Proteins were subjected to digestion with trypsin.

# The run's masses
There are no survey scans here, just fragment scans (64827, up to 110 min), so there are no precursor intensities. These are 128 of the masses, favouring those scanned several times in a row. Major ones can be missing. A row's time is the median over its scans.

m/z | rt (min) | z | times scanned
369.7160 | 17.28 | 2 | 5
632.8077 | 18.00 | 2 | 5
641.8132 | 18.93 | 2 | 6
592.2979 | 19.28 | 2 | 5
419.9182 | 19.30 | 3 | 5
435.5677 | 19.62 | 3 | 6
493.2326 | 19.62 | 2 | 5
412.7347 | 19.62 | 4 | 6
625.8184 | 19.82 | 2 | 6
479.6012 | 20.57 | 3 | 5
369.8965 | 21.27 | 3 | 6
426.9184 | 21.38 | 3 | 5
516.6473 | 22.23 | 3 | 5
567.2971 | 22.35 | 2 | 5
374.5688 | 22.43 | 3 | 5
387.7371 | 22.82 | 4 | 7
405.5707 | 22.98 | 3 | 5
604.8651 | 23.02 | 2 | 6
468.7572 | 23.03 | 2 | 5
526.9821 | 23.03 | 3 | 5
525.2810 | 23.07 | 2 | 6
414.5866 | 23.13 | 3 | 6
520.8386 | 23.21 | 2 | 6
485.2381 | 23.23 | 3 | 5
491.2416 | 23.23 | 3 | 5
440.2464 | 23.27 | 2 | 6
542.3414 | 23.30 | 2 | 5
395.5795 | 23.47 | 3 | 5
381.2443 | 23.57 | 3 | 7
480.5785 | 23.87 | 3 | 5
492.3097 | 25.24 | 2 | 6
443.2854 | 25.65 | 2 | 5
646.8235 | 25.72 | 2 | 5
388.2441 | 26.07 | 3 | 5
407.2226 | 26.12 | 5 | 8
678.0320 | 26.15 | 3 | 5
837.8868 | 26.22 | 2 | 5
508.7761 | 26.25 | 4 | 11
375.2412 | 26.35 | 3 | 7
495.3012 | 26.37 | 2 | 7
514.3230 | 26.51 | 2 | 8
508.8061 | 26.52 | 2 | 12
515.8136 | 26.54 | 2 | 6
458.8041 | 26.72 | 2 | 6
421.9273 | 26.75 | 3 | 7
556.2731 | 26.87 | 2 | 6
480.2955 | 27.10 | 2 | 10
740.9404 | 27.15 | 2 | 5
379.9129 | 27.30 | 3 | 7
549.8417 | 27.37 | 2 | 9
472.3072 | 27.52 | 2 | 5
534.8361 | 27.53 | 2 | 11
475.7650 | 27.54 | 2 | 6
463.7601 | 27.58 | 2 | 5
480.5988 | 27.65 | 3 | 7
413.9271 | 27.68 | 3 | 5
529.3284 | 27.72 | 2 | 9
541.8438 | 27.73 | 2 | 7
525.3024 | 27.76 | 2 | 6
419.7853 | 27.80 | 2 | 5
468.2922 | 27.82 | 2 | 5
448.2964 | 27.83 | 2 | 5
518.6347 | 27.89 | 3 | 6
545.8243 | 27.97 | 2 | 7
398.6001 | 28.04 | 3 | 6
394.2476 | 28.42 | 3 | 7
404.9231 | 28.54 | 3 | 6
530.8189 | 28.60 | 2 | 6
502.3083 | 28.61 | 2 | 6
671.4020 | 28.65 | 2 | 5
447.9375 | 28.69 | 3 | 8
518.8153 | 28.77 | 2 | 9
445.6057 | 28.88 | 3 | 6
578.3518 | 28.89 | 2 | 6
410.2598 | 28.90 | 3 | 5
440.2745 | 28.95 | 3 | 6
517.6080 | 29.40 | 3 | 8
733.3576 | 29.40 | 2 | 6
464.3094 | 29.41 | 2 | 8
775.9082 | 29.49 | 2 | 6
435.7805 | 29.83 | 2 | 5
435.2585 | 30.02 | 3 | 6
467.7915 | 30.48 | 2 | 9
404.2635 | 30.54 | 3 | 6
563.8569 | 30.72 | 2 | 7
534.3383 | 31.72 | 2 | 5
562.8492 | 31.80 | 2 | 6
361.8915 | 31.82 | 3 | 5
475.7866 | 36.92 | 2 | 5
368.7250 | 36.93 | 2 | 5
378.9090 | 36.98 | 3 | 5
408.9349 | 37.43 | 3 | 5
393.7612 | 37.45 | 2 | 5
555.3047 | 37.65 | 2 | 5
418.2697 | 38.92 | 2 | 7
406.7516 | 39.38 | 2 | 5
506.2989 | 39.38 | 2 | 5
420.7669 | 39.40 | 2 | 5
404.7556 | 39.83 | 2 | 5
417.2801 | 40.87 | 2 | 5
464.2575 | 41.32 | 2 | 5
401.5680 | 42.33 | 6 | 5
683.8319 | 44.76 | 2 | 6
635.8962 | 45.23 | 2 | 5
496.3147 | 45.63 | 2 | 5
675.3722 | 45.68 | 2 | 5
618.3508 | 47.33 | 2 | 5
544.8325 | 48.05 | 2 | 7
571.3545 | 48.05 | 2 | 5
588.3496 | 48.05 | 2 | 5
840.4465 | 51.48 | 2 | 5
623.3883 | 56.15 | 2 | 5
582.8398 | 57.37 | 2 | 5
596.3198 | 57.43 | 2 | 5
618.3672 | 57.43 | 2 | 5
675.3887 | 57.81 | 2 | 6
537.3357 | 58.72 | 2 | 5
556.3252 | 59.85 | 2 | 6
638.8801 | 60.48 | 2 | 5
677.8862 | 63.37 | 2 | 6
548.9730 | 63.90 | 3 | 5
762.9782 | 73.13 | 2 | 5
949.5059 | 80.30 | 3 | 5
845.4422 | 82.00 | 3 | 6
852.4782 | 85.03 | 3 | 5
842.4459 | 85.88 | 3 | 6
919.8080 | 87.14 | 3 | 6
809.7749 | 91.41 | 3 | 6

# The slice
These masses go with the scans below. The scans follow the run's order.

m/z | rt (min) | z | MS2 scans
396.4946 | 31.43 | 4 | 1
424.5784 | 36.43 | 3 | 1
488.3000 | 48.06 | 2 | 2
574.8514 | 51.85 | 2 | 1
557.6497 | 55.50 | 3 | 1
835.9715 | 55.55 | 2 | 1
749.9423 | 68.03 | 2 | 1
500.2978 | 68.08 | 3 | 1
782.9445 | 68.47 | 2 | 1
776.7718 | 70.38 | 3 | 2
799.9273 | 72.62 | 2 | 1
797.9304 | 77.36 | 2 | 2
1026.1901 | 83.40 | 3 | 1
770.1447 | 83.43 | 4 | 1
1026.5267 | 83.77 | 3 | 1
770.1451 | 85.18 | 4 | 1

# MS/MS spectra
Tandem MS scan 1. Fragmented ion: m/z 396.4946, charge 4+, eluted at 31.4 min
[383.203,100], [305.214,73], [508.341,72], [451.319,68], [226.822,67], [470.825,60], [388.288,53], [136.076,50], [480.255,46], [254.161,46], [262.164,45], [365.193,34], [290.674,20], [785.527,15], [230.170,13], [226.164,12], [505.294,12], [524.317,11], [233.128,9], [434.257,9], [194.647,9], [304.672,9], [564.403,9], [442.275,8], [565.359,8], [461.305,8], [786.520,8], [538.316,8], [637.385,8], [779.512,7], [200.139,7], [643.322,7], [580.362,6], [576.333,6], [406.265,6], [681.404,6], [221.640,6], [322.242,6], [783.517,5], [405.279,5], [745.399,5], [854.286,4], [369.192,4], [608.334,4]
ID: RPEPYK(+304.21)GK(+304.21) (confidence 99%)
Identified fragments: 136.076 [imm(Y)]; 226.164 [y1^2]; 254.161 [b2]; 305.214 [cleaved tag]; 365.193 [b3-18]; 383.203 [b3]; 451.319 [y1]; 470.825 [y3^2]; 480.255 [b4]; 508.341 [y2]; 538.316 [b6^2]; 643.322 [b5]

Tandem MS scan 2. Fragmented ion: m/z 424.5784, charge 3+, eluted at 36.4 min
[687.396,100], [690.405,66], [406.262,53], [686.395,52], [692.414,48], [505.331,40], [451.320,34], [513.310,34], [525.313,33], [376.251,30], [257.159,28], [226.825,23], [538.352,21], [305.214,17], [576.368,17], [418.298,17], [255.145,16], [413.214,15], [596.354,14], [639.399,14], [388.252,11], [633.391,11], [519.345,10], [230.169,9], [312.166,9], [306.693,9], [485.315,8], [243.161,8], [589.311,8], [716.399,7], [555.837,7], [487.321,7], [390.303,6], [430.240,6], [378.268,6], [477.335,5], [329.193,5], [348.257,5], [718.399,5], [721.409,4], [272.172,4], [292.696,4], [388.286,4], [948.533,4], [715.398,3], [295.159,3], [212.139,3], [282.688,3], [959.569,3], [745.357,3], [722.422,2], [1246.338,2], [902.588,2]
ID: (+304.21)-AHVAPLGM(+15.99)R (confidence 90%)
Identified fragments: 257.159 [b2^2]; 295.159 [y5^2]; 305.214 [cleaved tag]; 306.693 [b3^2]; 348.257 [a1]; 376.251 [b1]; 485.315 [a2]; 513.310 [b2]; 525.313 [y5-64]; 589.311 [y5]; 596.354 [y6-64]

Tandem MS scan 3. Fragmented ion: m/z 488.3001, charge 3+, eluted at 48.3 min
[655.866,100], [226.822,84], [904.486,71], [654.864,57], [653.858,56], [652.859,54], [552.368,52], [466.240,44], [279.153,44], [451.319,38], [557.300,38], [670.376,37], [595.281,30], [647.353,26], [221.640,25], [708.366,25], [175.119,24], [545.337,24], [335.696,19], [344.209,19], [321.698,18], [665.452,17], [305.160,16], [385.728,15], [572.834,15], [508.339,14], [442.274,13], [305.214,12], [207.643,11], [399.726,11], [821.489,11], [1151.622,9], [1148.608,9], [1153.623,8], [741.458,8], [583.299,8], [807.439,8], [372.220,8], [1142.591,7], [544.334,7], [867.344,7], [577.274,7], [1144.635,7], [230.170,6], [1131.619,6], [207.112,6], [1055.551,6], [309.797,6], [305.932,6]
ID: (+304.21)-HN(+0.98)LQITK(+304.21) (confidence 99%)
Identified fragments: 221.640 [b1^2]; 279.153 [b2^2]; 305.214 [cleaved tag]; 335.696 [b3^2]; 399.726 [b4^2]; 442.274 [b1]; 451.319 [y1]; 552.368 [y2]; 557.300 [b2]; 665.452 [y3]

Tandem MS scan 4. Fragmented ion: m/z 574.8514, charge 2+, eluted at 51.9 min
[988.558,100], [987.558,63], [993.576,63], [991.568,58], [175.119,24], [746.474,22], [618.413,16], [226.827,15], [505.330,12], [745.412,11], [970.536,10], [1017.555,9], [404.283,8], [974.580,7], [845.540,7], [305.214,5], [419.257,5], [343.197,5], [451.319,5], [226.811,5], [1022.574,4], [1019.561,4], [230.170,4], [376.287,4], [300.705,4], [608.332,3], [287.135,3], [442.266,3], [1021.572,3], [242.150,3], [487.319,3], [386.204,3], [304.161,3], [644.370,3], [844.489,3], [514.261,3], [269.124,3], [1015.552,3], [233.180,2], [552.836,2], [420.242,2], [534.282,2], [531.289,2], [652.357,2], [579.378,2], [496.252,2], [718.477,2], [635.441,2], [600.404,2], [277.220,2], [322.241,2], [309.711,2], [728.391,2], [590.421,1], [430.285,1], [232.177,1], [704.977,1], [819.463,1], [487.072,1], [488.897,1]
ID: (+304.21)-VTLQVER (confidence 99%)
Identified fragments: 175.119 [y1]; 287.135 [y2-17]; 304.161 [y2]; 305.214 [cleaved tag]; 343.197 [int. TLQ]; 376.287 [a1]; 386.204 [y3-17]; 404.283 [b1]; 442.266 [int. TLQV]; 487.319 [b2-18]; 505.330 [b2]; 514.261 [y4-17]; 531.289 [y4]; 590.421 [a3]; 600.404 [b3-18]; 618.413 [b3]; 644.370 [y5]; 718.477 [a4]; 728.391 [y6-17]; 745.412 [y6]; 746.474 [b4]; 845.540 [b5]; 974.580 [b6]

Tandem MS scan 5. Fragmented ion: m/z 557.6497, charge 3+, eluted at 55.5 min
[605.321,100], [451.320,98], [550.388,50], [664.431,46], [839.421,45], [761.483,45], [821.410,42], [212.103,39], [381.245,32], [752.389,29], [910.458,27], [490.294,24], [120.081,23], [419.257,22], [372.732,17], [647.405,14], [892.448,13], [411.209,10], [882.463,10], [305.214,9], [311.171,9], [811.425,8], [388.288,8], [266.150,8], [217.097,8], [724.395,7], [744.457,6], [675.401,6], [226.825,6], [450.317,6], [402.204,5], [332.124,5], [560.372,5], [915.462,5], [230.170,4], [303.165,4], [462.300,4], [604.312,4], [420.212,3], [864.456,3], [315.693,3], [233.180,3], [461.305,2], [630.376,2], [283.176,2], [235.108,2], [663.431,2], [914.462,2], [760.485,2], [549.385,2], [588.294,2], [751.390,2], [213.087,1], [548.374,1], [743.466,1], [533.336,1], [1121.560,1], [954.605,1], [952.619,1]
ID: (+304.21)-NADFSAPNVK(+304.21) (confidence 99%)
Identified fragments: 120.081 [imm(F)]; 212.103 [int. PN]; 217.097 [int. FS-18]; 235.108 [int. FS]; 305.214 [cleaved tag]; 311.171 [int. PNV]; 372.732 [y4-17^2]; 381.245 [y4^2]; 419.257 [b1]; 451.320 [y1]; 462.300 [a2]; 490.294 [b2]; 550.388 [y2]; 588.294 [b3-17]; 605.321 [b3]; 647.405 [y3-17]; 664.431 [y3]; 724.395 [a4]; 744.457 [y4-17]; 752.389 [b4]; 761.483 [y4]; 811.425 [a5]; 821.410 [b5-18]; 839.421 [b5]; 882.463 [a6]; 892.448 [b6-18]; 910.458 [b6]; 1121.560 [b8]

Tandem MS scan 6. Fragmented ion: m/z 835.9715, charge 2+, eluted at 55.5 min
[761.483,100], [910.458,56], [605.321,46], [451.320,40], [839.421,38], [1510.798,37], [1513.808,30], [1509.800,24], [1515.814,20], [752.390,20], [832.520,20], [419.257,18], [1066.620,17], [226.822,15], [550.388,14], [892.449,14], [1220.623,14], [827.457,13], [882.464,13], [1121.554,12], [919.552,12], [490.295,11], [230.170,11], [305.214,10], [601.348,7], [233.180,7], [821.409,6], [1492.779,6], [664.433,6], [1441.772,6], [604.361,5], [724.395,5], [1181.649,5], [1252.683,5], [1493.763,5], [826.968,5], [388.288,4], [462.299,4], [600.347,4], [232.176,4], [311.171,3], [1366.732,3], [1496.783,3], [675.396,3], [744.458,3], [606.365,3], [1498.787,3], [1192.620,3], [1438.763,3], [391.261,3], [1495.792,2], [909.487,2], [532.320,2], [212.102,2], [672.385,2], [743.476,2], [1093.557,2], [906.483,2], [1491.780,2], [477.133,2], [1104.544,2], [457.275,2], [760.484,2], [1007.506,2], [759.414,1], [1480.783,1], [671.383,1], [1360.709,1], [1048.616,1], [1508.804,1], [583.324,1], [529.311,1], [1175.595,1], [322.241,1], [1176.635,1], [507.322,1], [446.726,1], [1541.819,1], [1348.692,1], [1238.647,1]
Same neutral mass as scan 5, at another charge and at about the same time. Shared peaks include that scan's b4, b5, b6, b8, y1, y2, y3 and y4.
ID: (+304.21)-NADFSAPNVK(+304.21) (confidence 99%)
Identified fragments: 212.102 [int. PN]; 305.214 [cleaved tag]; 311.171 [int. PNV]; 391.261 [a1]; 419.257 [b1]; 451.320 [y1]; 462.299 [a2]; 490.295 [b2]; 550.388 [y2]; 605.321 [b3]; 664.433 [y3]; 724.395 [a4]; 743.476 [y4-18]; 744.458 [y4-17]; 752.390 [b4]; 761.483 [y4]; 821.409 [b5-18]; 826.968 [p-18^2]; 827.457 [p-17^2]; 832.520 [y5]; 839.421 [b5]; 882.464 [a6]; 892.449 [b6-18]; 910.458 [b6]; 919.552 [y6]; 1007.506 [b7]; 1048.616 [y7-18]; 1066.620 [y7]; 1093.557 [a8]; 1121.554 [b8]; 1181.649 [y8]; 1192.620 [a9]; 1220.623 [b9]; 1252.683 [y9]

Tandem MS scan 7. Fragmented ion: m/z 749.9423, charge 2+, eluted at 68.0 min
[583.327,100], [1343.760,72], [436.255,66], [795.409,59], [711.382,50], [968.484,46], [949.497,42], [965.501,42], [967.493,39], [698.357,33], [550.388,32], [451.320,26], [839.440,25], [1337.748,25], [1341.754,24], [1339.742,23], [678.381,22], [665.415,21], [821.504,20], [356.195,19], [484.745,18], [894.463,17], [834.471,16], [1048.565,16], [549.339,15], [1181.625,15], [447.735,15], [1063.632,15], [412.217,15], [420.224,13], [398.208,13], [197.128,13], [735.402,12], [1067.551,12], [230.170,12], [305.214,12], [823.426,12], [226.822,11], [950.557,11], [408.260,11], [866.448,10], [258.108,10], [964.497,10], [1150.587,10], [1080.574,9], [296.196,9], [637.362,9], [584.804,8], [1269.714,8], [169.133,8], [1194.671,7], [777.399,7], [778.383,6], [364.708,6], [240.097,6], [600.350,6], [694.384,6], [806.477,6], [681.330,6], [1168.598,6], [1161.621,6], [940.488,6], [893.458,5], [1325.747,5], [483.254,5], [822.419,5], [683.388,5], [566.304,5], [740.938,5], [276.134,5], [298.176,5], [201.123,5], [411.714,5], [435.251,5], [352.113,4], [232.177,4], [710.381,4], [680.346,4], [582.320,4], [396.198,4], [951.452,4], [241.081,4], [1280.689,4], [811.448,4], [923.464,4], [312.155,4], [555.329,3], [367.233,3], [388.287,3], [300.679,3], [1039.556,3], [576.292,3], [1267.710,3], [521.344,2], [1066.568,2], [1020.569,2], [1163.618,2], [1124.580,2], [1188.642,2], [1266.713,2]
ID: (+304.21)-MLEGVDVK(+304.21) (confidence 99%)
Identified fragments: 305.214 [cleaved tag]; 408.260 [a1]; 436.255 [b1]; 451.320 [y1]; 521.344 [a2]; 549.339 [b2]; 550.388 [y2]; 665.415 [y3]; 678.381 [b3]; 735.402 [b4]; 740.938 [p-18^2]; 806.477 [a5]; 821.504 [y5]; 834.471 [b5]; 949.497 [b6]; 1020.569 [a7]; 1048.565 [b7]; 1063.632 [y7]

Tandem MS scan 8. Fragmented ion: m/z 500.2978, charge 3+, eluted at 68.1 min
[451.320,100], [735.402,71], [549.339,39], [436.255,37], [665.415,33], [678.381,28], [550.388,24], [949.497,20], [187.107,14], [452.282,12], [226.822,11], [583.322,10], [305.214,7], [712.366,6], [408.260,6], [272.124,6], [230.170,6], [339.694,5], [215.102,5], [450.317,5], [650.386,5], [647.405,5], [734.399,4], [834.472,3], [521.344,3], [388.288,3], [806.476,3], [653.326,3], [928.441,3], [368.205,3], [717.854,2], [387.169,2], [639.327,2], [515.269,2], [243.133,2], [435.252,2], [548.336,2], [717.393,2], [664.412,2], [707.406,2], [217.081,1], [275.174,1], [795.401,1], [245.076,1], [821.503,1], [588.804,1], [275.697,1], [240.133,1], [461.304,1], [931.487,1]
The same neutral mass as scan 7, in a different charge state and at about the same time. The peaks in common include that scan's b3, b4, b5, b6, y1, y2, y3 and y5.
ID: (+304.21)-MLEGVDVK(+304.21) (confidence 99%)
Identified fragments: 187.107 [int. VD-28]; 215.102 [int. VD]; 243.133 [int. LE]; 272.124 [int. GVD]; 275.697 [y2^2]; 305.214 [cleaved tag]; 408.260 [a1]; 436.255 [b1]; 451.320 [y1]; 521.344 [a2]; 549.339 [b2]; 550.388 [y2]; 647.405 [y3-18]; 650.386 [a3]; 665.415 [y3]; 678.381 [b3]; 707.406 [a4]; 717.393 [b4-18]; 735.402 [b4]; 806.476 [a5]; 821.503 [y5]; 834.472 [b5]; 931.487 [b6-18]; 949.497 [b6]

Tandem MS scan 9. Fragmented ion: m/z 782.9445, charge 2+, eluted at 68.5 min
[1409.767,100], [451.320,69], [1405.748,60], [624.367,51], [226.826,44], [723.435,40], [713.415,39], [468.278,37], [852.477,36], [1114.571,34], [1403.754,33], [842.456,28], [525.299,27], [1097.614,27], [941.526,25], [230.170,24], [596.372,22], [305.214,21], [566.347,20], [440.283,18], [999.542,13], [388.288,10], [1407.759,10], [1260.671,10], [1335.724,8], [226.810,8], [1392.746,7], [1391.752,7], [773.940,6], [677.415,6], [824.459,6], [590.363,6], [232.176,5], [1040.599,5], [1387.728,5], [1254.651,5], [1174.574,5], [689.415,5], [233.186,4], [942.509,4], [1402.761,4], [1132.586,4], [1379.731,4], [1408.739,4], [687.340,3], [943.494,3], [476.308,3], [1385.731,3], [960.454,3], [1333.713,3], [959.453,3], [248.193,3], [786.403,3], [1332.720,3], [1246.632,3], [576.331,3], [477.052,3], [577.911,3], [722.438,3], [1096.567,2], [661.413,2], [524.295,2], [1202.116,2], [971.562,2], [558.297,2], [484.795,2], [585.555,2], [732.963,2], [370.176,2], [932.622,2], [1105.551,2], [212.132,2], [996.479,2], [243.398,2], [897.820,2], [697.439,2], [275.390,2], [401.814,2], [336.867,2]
ID: (+304.21)-YGVVEFDK(+304.21) (confidence 99%)
Identified fragments: 305.214 [cleaved tag]; 440.283 [a1]; 451.320 [y1]; 468.278 [b1]; 525.299 [b2]; 566.347 [y2]; 596.372 [a3]; 624.367 [b3]; 713.415 [y3]; 723.435 [b4]; 773.940 [p-18^2]; 842.456 [y4]; 852.477 [b5]; 941.526 [y5]; 999.542 [b6]; 1040.599 [y6]; 1096.567 [b7-18]; 1097.614 [y7]; 1114.571 [b7]

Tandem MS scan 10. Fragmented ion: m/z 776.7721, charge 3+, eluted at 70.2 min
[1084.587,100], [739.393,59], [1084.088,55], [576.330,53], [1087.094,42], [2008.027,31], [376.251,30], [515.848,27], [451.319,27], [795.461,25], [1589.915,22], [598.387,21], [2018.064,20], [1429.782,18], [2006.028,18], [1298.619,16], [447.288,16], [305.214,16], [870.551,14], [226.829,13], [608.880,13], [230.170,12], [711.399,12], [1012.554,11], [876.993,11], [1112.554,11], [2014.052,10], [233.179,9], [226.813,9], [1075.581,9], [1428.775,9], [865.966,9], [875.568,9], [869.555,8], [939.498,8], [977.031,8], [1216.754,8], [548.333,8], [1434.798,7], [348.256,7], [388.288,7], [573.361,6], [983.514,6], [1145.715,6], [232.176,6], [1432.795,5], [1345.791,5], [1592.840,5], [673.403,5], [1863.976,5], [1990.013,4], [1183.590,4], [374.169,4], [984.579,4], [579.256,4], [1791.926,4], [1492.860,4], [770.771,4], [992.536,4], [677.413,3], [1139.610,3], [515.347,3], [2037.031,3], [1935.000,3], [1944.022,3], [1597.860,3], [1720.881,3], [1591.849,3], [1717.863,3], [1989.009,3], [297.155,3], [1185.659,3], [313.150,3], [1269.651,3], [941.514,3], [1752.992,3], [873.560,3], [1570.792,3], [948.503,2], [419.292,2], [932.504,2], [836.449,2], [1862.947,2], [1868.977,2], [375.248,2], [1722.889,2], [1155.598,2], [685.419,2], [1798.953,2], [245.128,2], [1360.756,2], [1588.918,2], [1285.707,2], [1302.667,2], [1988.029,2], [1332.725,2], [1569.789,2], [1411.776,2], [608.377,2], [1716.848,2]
ID: (+304.21)-AAEYPFEADK(+304.21)FK(+304.21) (confidence 99%)
Identified fragments: 245.128 [int. PF]; 305.214 [cleaved tag]; 348.256 [a1]; 374.169 [int. PFE]; 376.251 [b1]; 419.292 [a2]; 447.288 [b2]; 451.319 [y1]; 515.848 [y3^2]; 548.333 [a3]; 573.361 [y4^2]; 576.330 [b3]; 598.387 [y2]; 608.880 [y5^2]; 673.403 [y6^2]; 711.399 [a4]; 739.393 [b4]; 770.771 [p-18^3]; 795.461 [y8^2]; 836.449 [b5]; 865.966 [b10^2]; 876.993 [y9^2]; 932.504 [y10-18^2]; 939.498 [b11^2]; 941.514 [y10^2]; 977.031 [y11^2]; 983.514 [b6]; 992.536 [int. PFEADK(+304.21)]; 1112.554 [b7]; 1145.715 [y4]; 1155.598 [a8]; 1183.590 [b8]; 1216.754 [y5]; 1298.619 [b9]; 1345.791 [y6]; 1492.860 [y7]; 1589.915 [y8]; 1752.992 [y9]

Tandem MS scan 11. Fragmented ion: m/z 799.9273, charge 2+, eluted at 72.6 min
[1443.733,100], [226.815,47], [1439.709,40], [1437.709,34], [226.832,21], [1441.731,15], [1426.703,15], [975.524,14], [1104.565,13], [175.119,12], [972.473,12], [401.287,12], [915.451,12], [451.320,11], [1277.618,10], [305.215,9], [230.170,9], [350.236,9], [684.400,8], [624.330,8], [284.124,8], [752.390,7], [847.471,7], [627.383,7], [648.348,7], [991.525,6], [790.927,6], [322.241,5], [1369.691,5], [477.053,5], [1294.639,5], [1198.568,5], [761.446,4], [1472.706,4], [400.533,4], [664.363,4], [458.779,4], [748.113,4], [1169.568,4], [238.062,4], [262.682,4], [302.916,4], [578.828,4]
ID: (+304.21)-W(+3.99)EQYGPELLR (confidence 90%)
Identified fragments: 175.119 [y1]; 284.124 [int. GPE]; 305.215 [cleaved tag]; 401.287 [y3]; 624.330 [b2]; 627.383 [y5]; 684.400 [y6]; 752.390 [b3]; 790.927 [p-18^2]; 847.471 [y7]; 915.451 [b4]; 972.473 [b5]; 975.524 [y8]; 1104.565 [y9]; 1198.568 [b7]

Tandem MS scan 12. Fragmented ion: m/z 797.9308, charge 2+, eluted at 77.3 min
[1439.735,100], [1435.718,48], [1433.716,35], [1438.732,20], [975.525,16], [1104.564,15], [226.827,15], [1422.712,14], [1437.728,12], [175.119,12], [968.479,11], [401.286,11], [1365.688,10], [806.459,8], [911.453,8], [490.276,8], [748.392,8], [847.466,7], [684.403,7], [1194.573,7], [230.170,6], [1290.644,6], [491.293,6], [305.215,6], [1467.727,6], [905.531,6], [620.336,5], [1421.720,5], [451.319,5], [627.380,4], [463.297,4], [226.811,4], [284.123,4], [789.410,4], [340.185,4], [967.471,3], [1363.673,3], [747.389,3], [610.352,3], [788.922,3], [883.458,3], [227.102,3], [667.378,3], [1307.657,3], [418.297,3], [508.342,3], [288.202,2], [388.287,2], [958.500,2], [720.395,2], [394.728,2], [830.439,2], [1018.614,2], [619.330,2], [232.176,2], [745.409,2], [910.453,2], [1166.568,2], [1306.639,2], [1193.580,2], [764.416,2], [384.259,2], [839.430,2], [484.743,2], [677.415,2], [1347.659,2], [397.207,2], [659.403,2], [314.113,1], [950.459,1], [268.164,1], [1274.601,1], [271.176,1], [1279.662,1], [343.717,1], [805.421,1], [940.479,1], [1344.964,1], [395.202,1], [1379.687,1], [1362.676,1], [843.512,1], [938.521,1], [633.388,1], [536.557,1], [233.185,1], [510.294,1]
Compared with scan 11, the neutral mass is about 3.99 Da lighter. Recurring here: scan 11's y1, y3, y5, y6, y7, y8 and y9. Moved by the same mass: scan 11's b2 to 620.336, b3 to 748.392, b4 to 911.453, b5 to 968.479, b7 to 1194.573.
ID: (+304.21)-WEQYGPELLR (confidence 99%)
Identified fragments: 175.119 [y1]; 271.176 [y2-17]; 284.123 [int. GPE]; 288.202 [y2]; 305.215 [cleaved tag]; 340.185 [int. PEL]; 384.259 [y3-17]; 397.207 [int. GPEL]; 401.286 [y3]; 463.297 [a1]; 491.293 [b1]; 610.352 [y5-17]; 620.336 [b2]; 627.380 [y5]; 667.378 [y6-17]; 684.403 [y6]; 720.395 [a3]; 748.392 [b3]; 788.922 [p-18^2]; 789.410 [p-17^2]; 830.439 [y7-17]; 847.466 [y7]; 883.458 [a4]; 911.453 [b4]; 940.479 [a5]; 950.459 [b5-18]; 958.500 [y8-17]; 968.479 [b5]; 975.525 [y8]; 1104.564 [y9]; 1194.573 [b7]; 1279.662 [a8]; 1307.657 [b8]

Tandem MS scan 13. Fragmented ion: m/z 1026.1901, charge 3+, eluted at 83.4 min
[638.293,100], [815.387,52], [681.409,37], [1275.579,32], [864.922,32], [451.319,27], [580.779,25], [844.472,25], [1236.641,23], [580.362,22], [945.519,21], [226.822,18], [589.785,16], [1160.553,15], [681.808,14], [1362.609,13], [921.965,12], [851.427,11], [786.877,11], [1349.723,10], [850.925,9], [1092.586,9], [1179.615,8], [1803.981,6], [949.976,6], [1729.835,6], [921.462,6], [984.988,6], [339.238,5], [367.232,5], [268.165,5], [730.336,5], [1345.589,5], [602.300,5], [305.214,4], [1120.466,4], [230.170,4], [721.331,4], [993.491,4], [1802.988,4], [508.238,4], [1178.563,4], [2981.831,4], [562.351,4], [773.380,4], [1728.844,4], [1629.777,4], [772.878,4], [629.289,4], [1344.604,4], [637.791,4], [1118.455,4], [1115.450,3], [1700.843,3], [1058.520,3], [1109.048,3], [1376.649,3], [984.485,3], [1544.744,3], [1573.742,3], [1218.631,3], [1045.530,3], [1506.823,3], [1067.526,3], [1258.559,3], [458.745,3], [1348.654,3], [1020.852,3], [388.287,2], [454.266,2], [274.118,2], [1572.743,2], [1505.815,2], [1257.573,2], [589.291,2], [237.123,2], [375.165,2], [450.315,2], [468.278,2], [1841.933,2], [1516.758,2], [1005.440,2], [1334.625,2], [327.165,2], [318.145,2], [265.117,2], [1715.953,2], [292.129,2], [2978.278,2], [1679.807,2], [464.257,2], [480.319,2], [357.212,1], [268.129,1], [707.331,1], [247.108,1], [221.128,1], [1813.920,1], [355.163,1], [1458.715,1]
ID: (+304.21)-YRYEEDNSPLGVIGSFTYTEK(+304.21) (confidence 90%)
Identified fragments: 268.165 [int. PLG]; 274.118 [int. GSF-18]; 292.129 [int. GSF]; 305.214 [cleaved tag]; 357.212 [int. VIGS]; 367.232 [int. PLGV]; 451.319 [y1]; 458.745 [b4^2]; 464.257 [y5-18^2]; 468.278 [b1]; 480.319 [int. PLGVI]; 562.351 [y2-18]; 580.362 [y2]; 580.779 [b6^2]; 629.289 [b7-17^2]; 681.409 [y3]; 721.331 [b9-17^2]; 844.472 [y4]; 945.519 [y5]; 984.485 [b15-17^2]; 984.988 [b15-17^2 13C]; 1045.530 [b5]; 1092.586 [y6]; 1160.553 [b6]; 1179.615 [y7]; 1218.631 [y8-18]; 1236.641 [y8]; 1257.573 [b7-17]; 1344.604 [b8-17]; 1349.723 [y9]; 1505.815 [y11]; 1506.823 [y11 13C]; 1715.953 [y13]; 1802.988 [y14]; 1803.981 [y14 13C]

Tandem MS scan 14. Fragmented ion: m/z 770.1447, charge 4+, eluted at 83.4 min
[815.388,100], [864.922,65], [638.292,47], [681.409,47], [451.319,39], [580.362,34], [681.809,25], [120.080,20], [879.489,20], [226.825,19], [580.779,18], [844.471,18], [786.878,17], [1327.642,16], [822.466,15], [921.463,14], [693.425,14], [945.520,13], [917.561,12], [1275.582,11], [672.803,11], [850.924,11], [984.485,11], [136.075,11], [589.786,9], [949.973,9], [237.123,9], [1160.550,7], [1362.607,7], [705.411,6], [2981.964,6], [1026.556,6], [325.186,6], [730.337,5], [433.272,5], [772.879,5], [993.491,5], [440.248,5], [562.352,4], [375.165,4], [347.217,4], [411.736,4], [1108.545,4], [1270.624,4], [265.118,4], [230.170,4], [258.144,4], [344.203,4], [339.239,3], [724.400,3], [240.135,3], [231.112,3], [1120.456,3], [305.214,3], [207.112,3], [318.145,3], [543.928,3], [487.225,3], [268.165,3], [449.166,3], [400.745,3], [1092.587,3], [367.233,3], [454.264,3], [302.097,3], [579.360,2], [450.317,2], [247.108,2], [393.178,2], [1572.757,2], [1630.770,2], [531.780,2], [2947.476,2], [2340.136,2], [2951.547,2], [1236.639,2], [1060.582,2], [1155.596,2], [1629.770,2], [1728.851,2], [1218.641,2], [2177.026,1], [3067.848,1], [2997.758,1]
Relative to scan 13, the neutral mass is about 1.00 Da heavier. Shared peaks include that scan's b6^2, y1, y2, y3, y4, y5, y6 and y8.
ID: (+304.21)-YRYEEDN(+0.98)SPLGVIGSFTYTEK(+304.21) (confidence 99%)
Identified fragments: 120.080 [imm(F)]; 136.075 [imm(Y)]; 237.123 [int. TY-28]; 240.135 [int. IGS-18]; 247.108 [int. TY-18]; 258.144 [int. IGS]; 265.118 [int. TY]; 268.165 [int. PLG]; 305.214 [cleaved tag]; 367.233 [int. PLGV]; 393.178 [int. GSFT]; 451.319 [y1]; 562.352 [y2-18]; 580.362 [y2]; 580.779 [b6^2]; 638.292 [b7^2]; 672.803 [b8-18^2]; 681.409 [y3]; 681.809 [b8^2]; 730.337 [b9^2]; 786.878 [b10^2]; 815.388 [b11^2]; 844.471 [y4]; 864.922 [b12^2]; 921.463 [b13^2]; 945.520 [y5]; 949.973 [b14^2]; 984.485 [b15-18^2]; 993.491 [b15^2]; 1092.587 [y6]; 1108.545 [b17-18^2]; 1160.550 [b6]; 1236.639 [y8]; 1275.582 [b7]; 1362.607 [b8]; 1572.757 [b10]; 1629.770 [b11]; 1630.770 [b11 13C]; 1728.851 [b12]

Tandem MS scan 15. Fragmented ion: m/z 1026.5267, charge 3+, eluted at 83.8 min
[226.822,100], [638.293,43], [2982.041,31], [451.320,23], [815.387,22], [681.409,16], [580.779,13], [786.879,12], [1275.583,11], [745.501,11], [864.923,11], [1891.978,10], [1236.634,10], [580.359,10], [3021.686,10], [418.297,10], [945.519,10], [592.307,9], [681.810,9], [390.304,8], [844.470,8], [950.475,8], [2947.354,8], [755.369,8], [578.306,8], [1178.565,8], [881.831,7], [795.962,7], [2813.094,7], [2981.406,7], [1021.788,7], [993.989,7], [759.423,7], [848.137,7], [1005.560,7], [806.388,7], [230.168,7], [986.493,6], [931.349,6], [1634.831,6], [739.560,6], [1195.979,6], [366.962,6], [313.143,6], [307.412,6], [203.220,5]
Same neutral mass as scan 14, in a different charge state and at about the same time. Recurring here: scan 14's b11^2, b12^2, y1, y2, y3, y4, y5 and y8.
ID: (+304.21)-YRYEEDN(+0.98)SPLGVIGSFTYTEK(+304.21) (confidence 99%)
Identified fragments: 451.320 [y1]; 580.359 [y2]; 580.779 [b6^2]; 638.293 [b7^2]; 681.409 [y3]; 681.810 [b8^2]; 786.879 [b10^2]; 806.388 [b11-18^2]; 815.387 [b11^2]; 844.470 [y4]; 864.923 [b12^2]; 945.519 [y5]; 1236.634 [y8]; 1275.583 [b7]

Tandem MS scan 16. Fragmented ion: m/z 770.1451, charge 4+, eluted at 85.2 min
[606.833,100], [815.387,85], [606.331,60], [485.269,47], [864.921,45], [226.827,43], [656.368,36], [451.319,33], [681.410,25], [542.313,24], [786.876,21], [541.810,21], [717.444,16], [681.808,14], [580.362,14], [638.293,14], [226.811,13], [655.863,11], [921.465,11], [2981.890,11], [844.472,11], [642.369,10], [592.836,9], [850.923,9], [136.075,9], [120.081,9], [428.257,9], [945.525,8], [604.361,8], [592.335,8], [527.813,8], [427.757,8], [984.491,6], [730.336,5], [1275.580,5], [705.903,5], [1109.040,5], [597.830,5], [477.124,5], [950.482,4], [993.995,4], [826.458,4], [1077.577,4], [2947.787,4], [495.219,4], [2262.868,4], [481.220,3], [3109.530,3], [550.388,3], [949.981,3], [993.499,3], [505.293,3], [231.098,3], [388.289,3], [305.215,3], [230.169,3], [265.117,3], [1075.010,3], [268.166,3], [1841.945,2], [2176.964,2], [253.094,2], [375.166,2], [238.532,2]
The same precursor as scan 14, but 2 min later. The peaks in common include scan 14's b13^2, b14^2, b15^2, y1, y2, y3, y4 and y5.
ID: (+304.21)-YRYEEDN(+0.98)SPLGVIGSFTYTEK(+304.21) (confidence 90%)
Identified fragments: 120.081 [imm(F)]; 136.075 [imm(Y)]; 268.166 [int. PLG]; 305.215 [cleaved tag]; 451.319 [y1]; 580.362 [y2]; 638.293 [b7^2]; 681.410 [y3]; 681.808 [b8^2]; 730.336 [b9^2]; 786.876 [b10^2]; 815.387 [b11^2]; 826.458 [y4-18]; 844.472 [y4]; 864.921 [b12^2]; 921.465 [b13^2]; 945.525 [y5]; 949.981 [b14^2]; 950.482 [b14^2 13C]; 984.491 [b15-18^2]; 993.499 [b15^2]; 993.995 [b15^2 13C]; 1109.040 [b17-17^2]; 1275.580 [b7]

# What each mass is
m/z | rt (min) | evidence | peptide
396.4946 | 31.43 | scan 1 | RPEPYK(+304.21)GK(+304.21)
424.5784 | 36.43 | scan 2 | (+304.21)-AHVAPLGM(+15.99)R
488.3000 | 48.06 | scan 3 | (+304.21)-HN(+0.98)LQITK(+304.21)
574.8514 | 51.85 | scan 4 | (+304.21)-VTLQVER
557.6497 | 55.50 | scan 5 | (+304.21)-NADFSAPNVK(+304.21)
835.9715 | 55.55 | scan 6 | (+304.21)-NADFSAPNVK(+304.21)
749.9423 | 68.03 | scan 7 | (+304.21)-MLEGVDVK(+304.21)
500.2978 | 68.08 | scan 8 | (+304.21)-MLEGVDVK(+304.21)
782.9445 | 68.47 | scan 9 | (+304.21)-YGVVEFDK(+304.21)
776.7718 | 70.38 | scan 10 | (+304.21)-AAEYPFEADK(+304.21)FK(+304.21)
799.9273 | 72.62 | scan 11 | (+304.21)-W(+3.99)EQYGPELLR
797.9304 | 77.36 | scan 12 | (+304.21)-WEQYGPELLR
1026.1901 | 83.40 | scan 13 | (+304.21)-YRYEEDNSPLGVIGSFTYTEK(+304.21)
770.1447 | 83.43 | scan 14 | (+304.21)-YRYEEDN(+0.98)SPLGVIGSFTYTEK(+304.21)
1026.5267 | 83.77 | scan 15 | (+304.21)-YRYEEDN(+0.98)SPLGVIGSFTYTEK(+304.21)
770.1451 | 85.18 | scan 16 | (+304.21)-YRYEEDN(+0.98)SPLGVIGSFTYTEK(+304.21)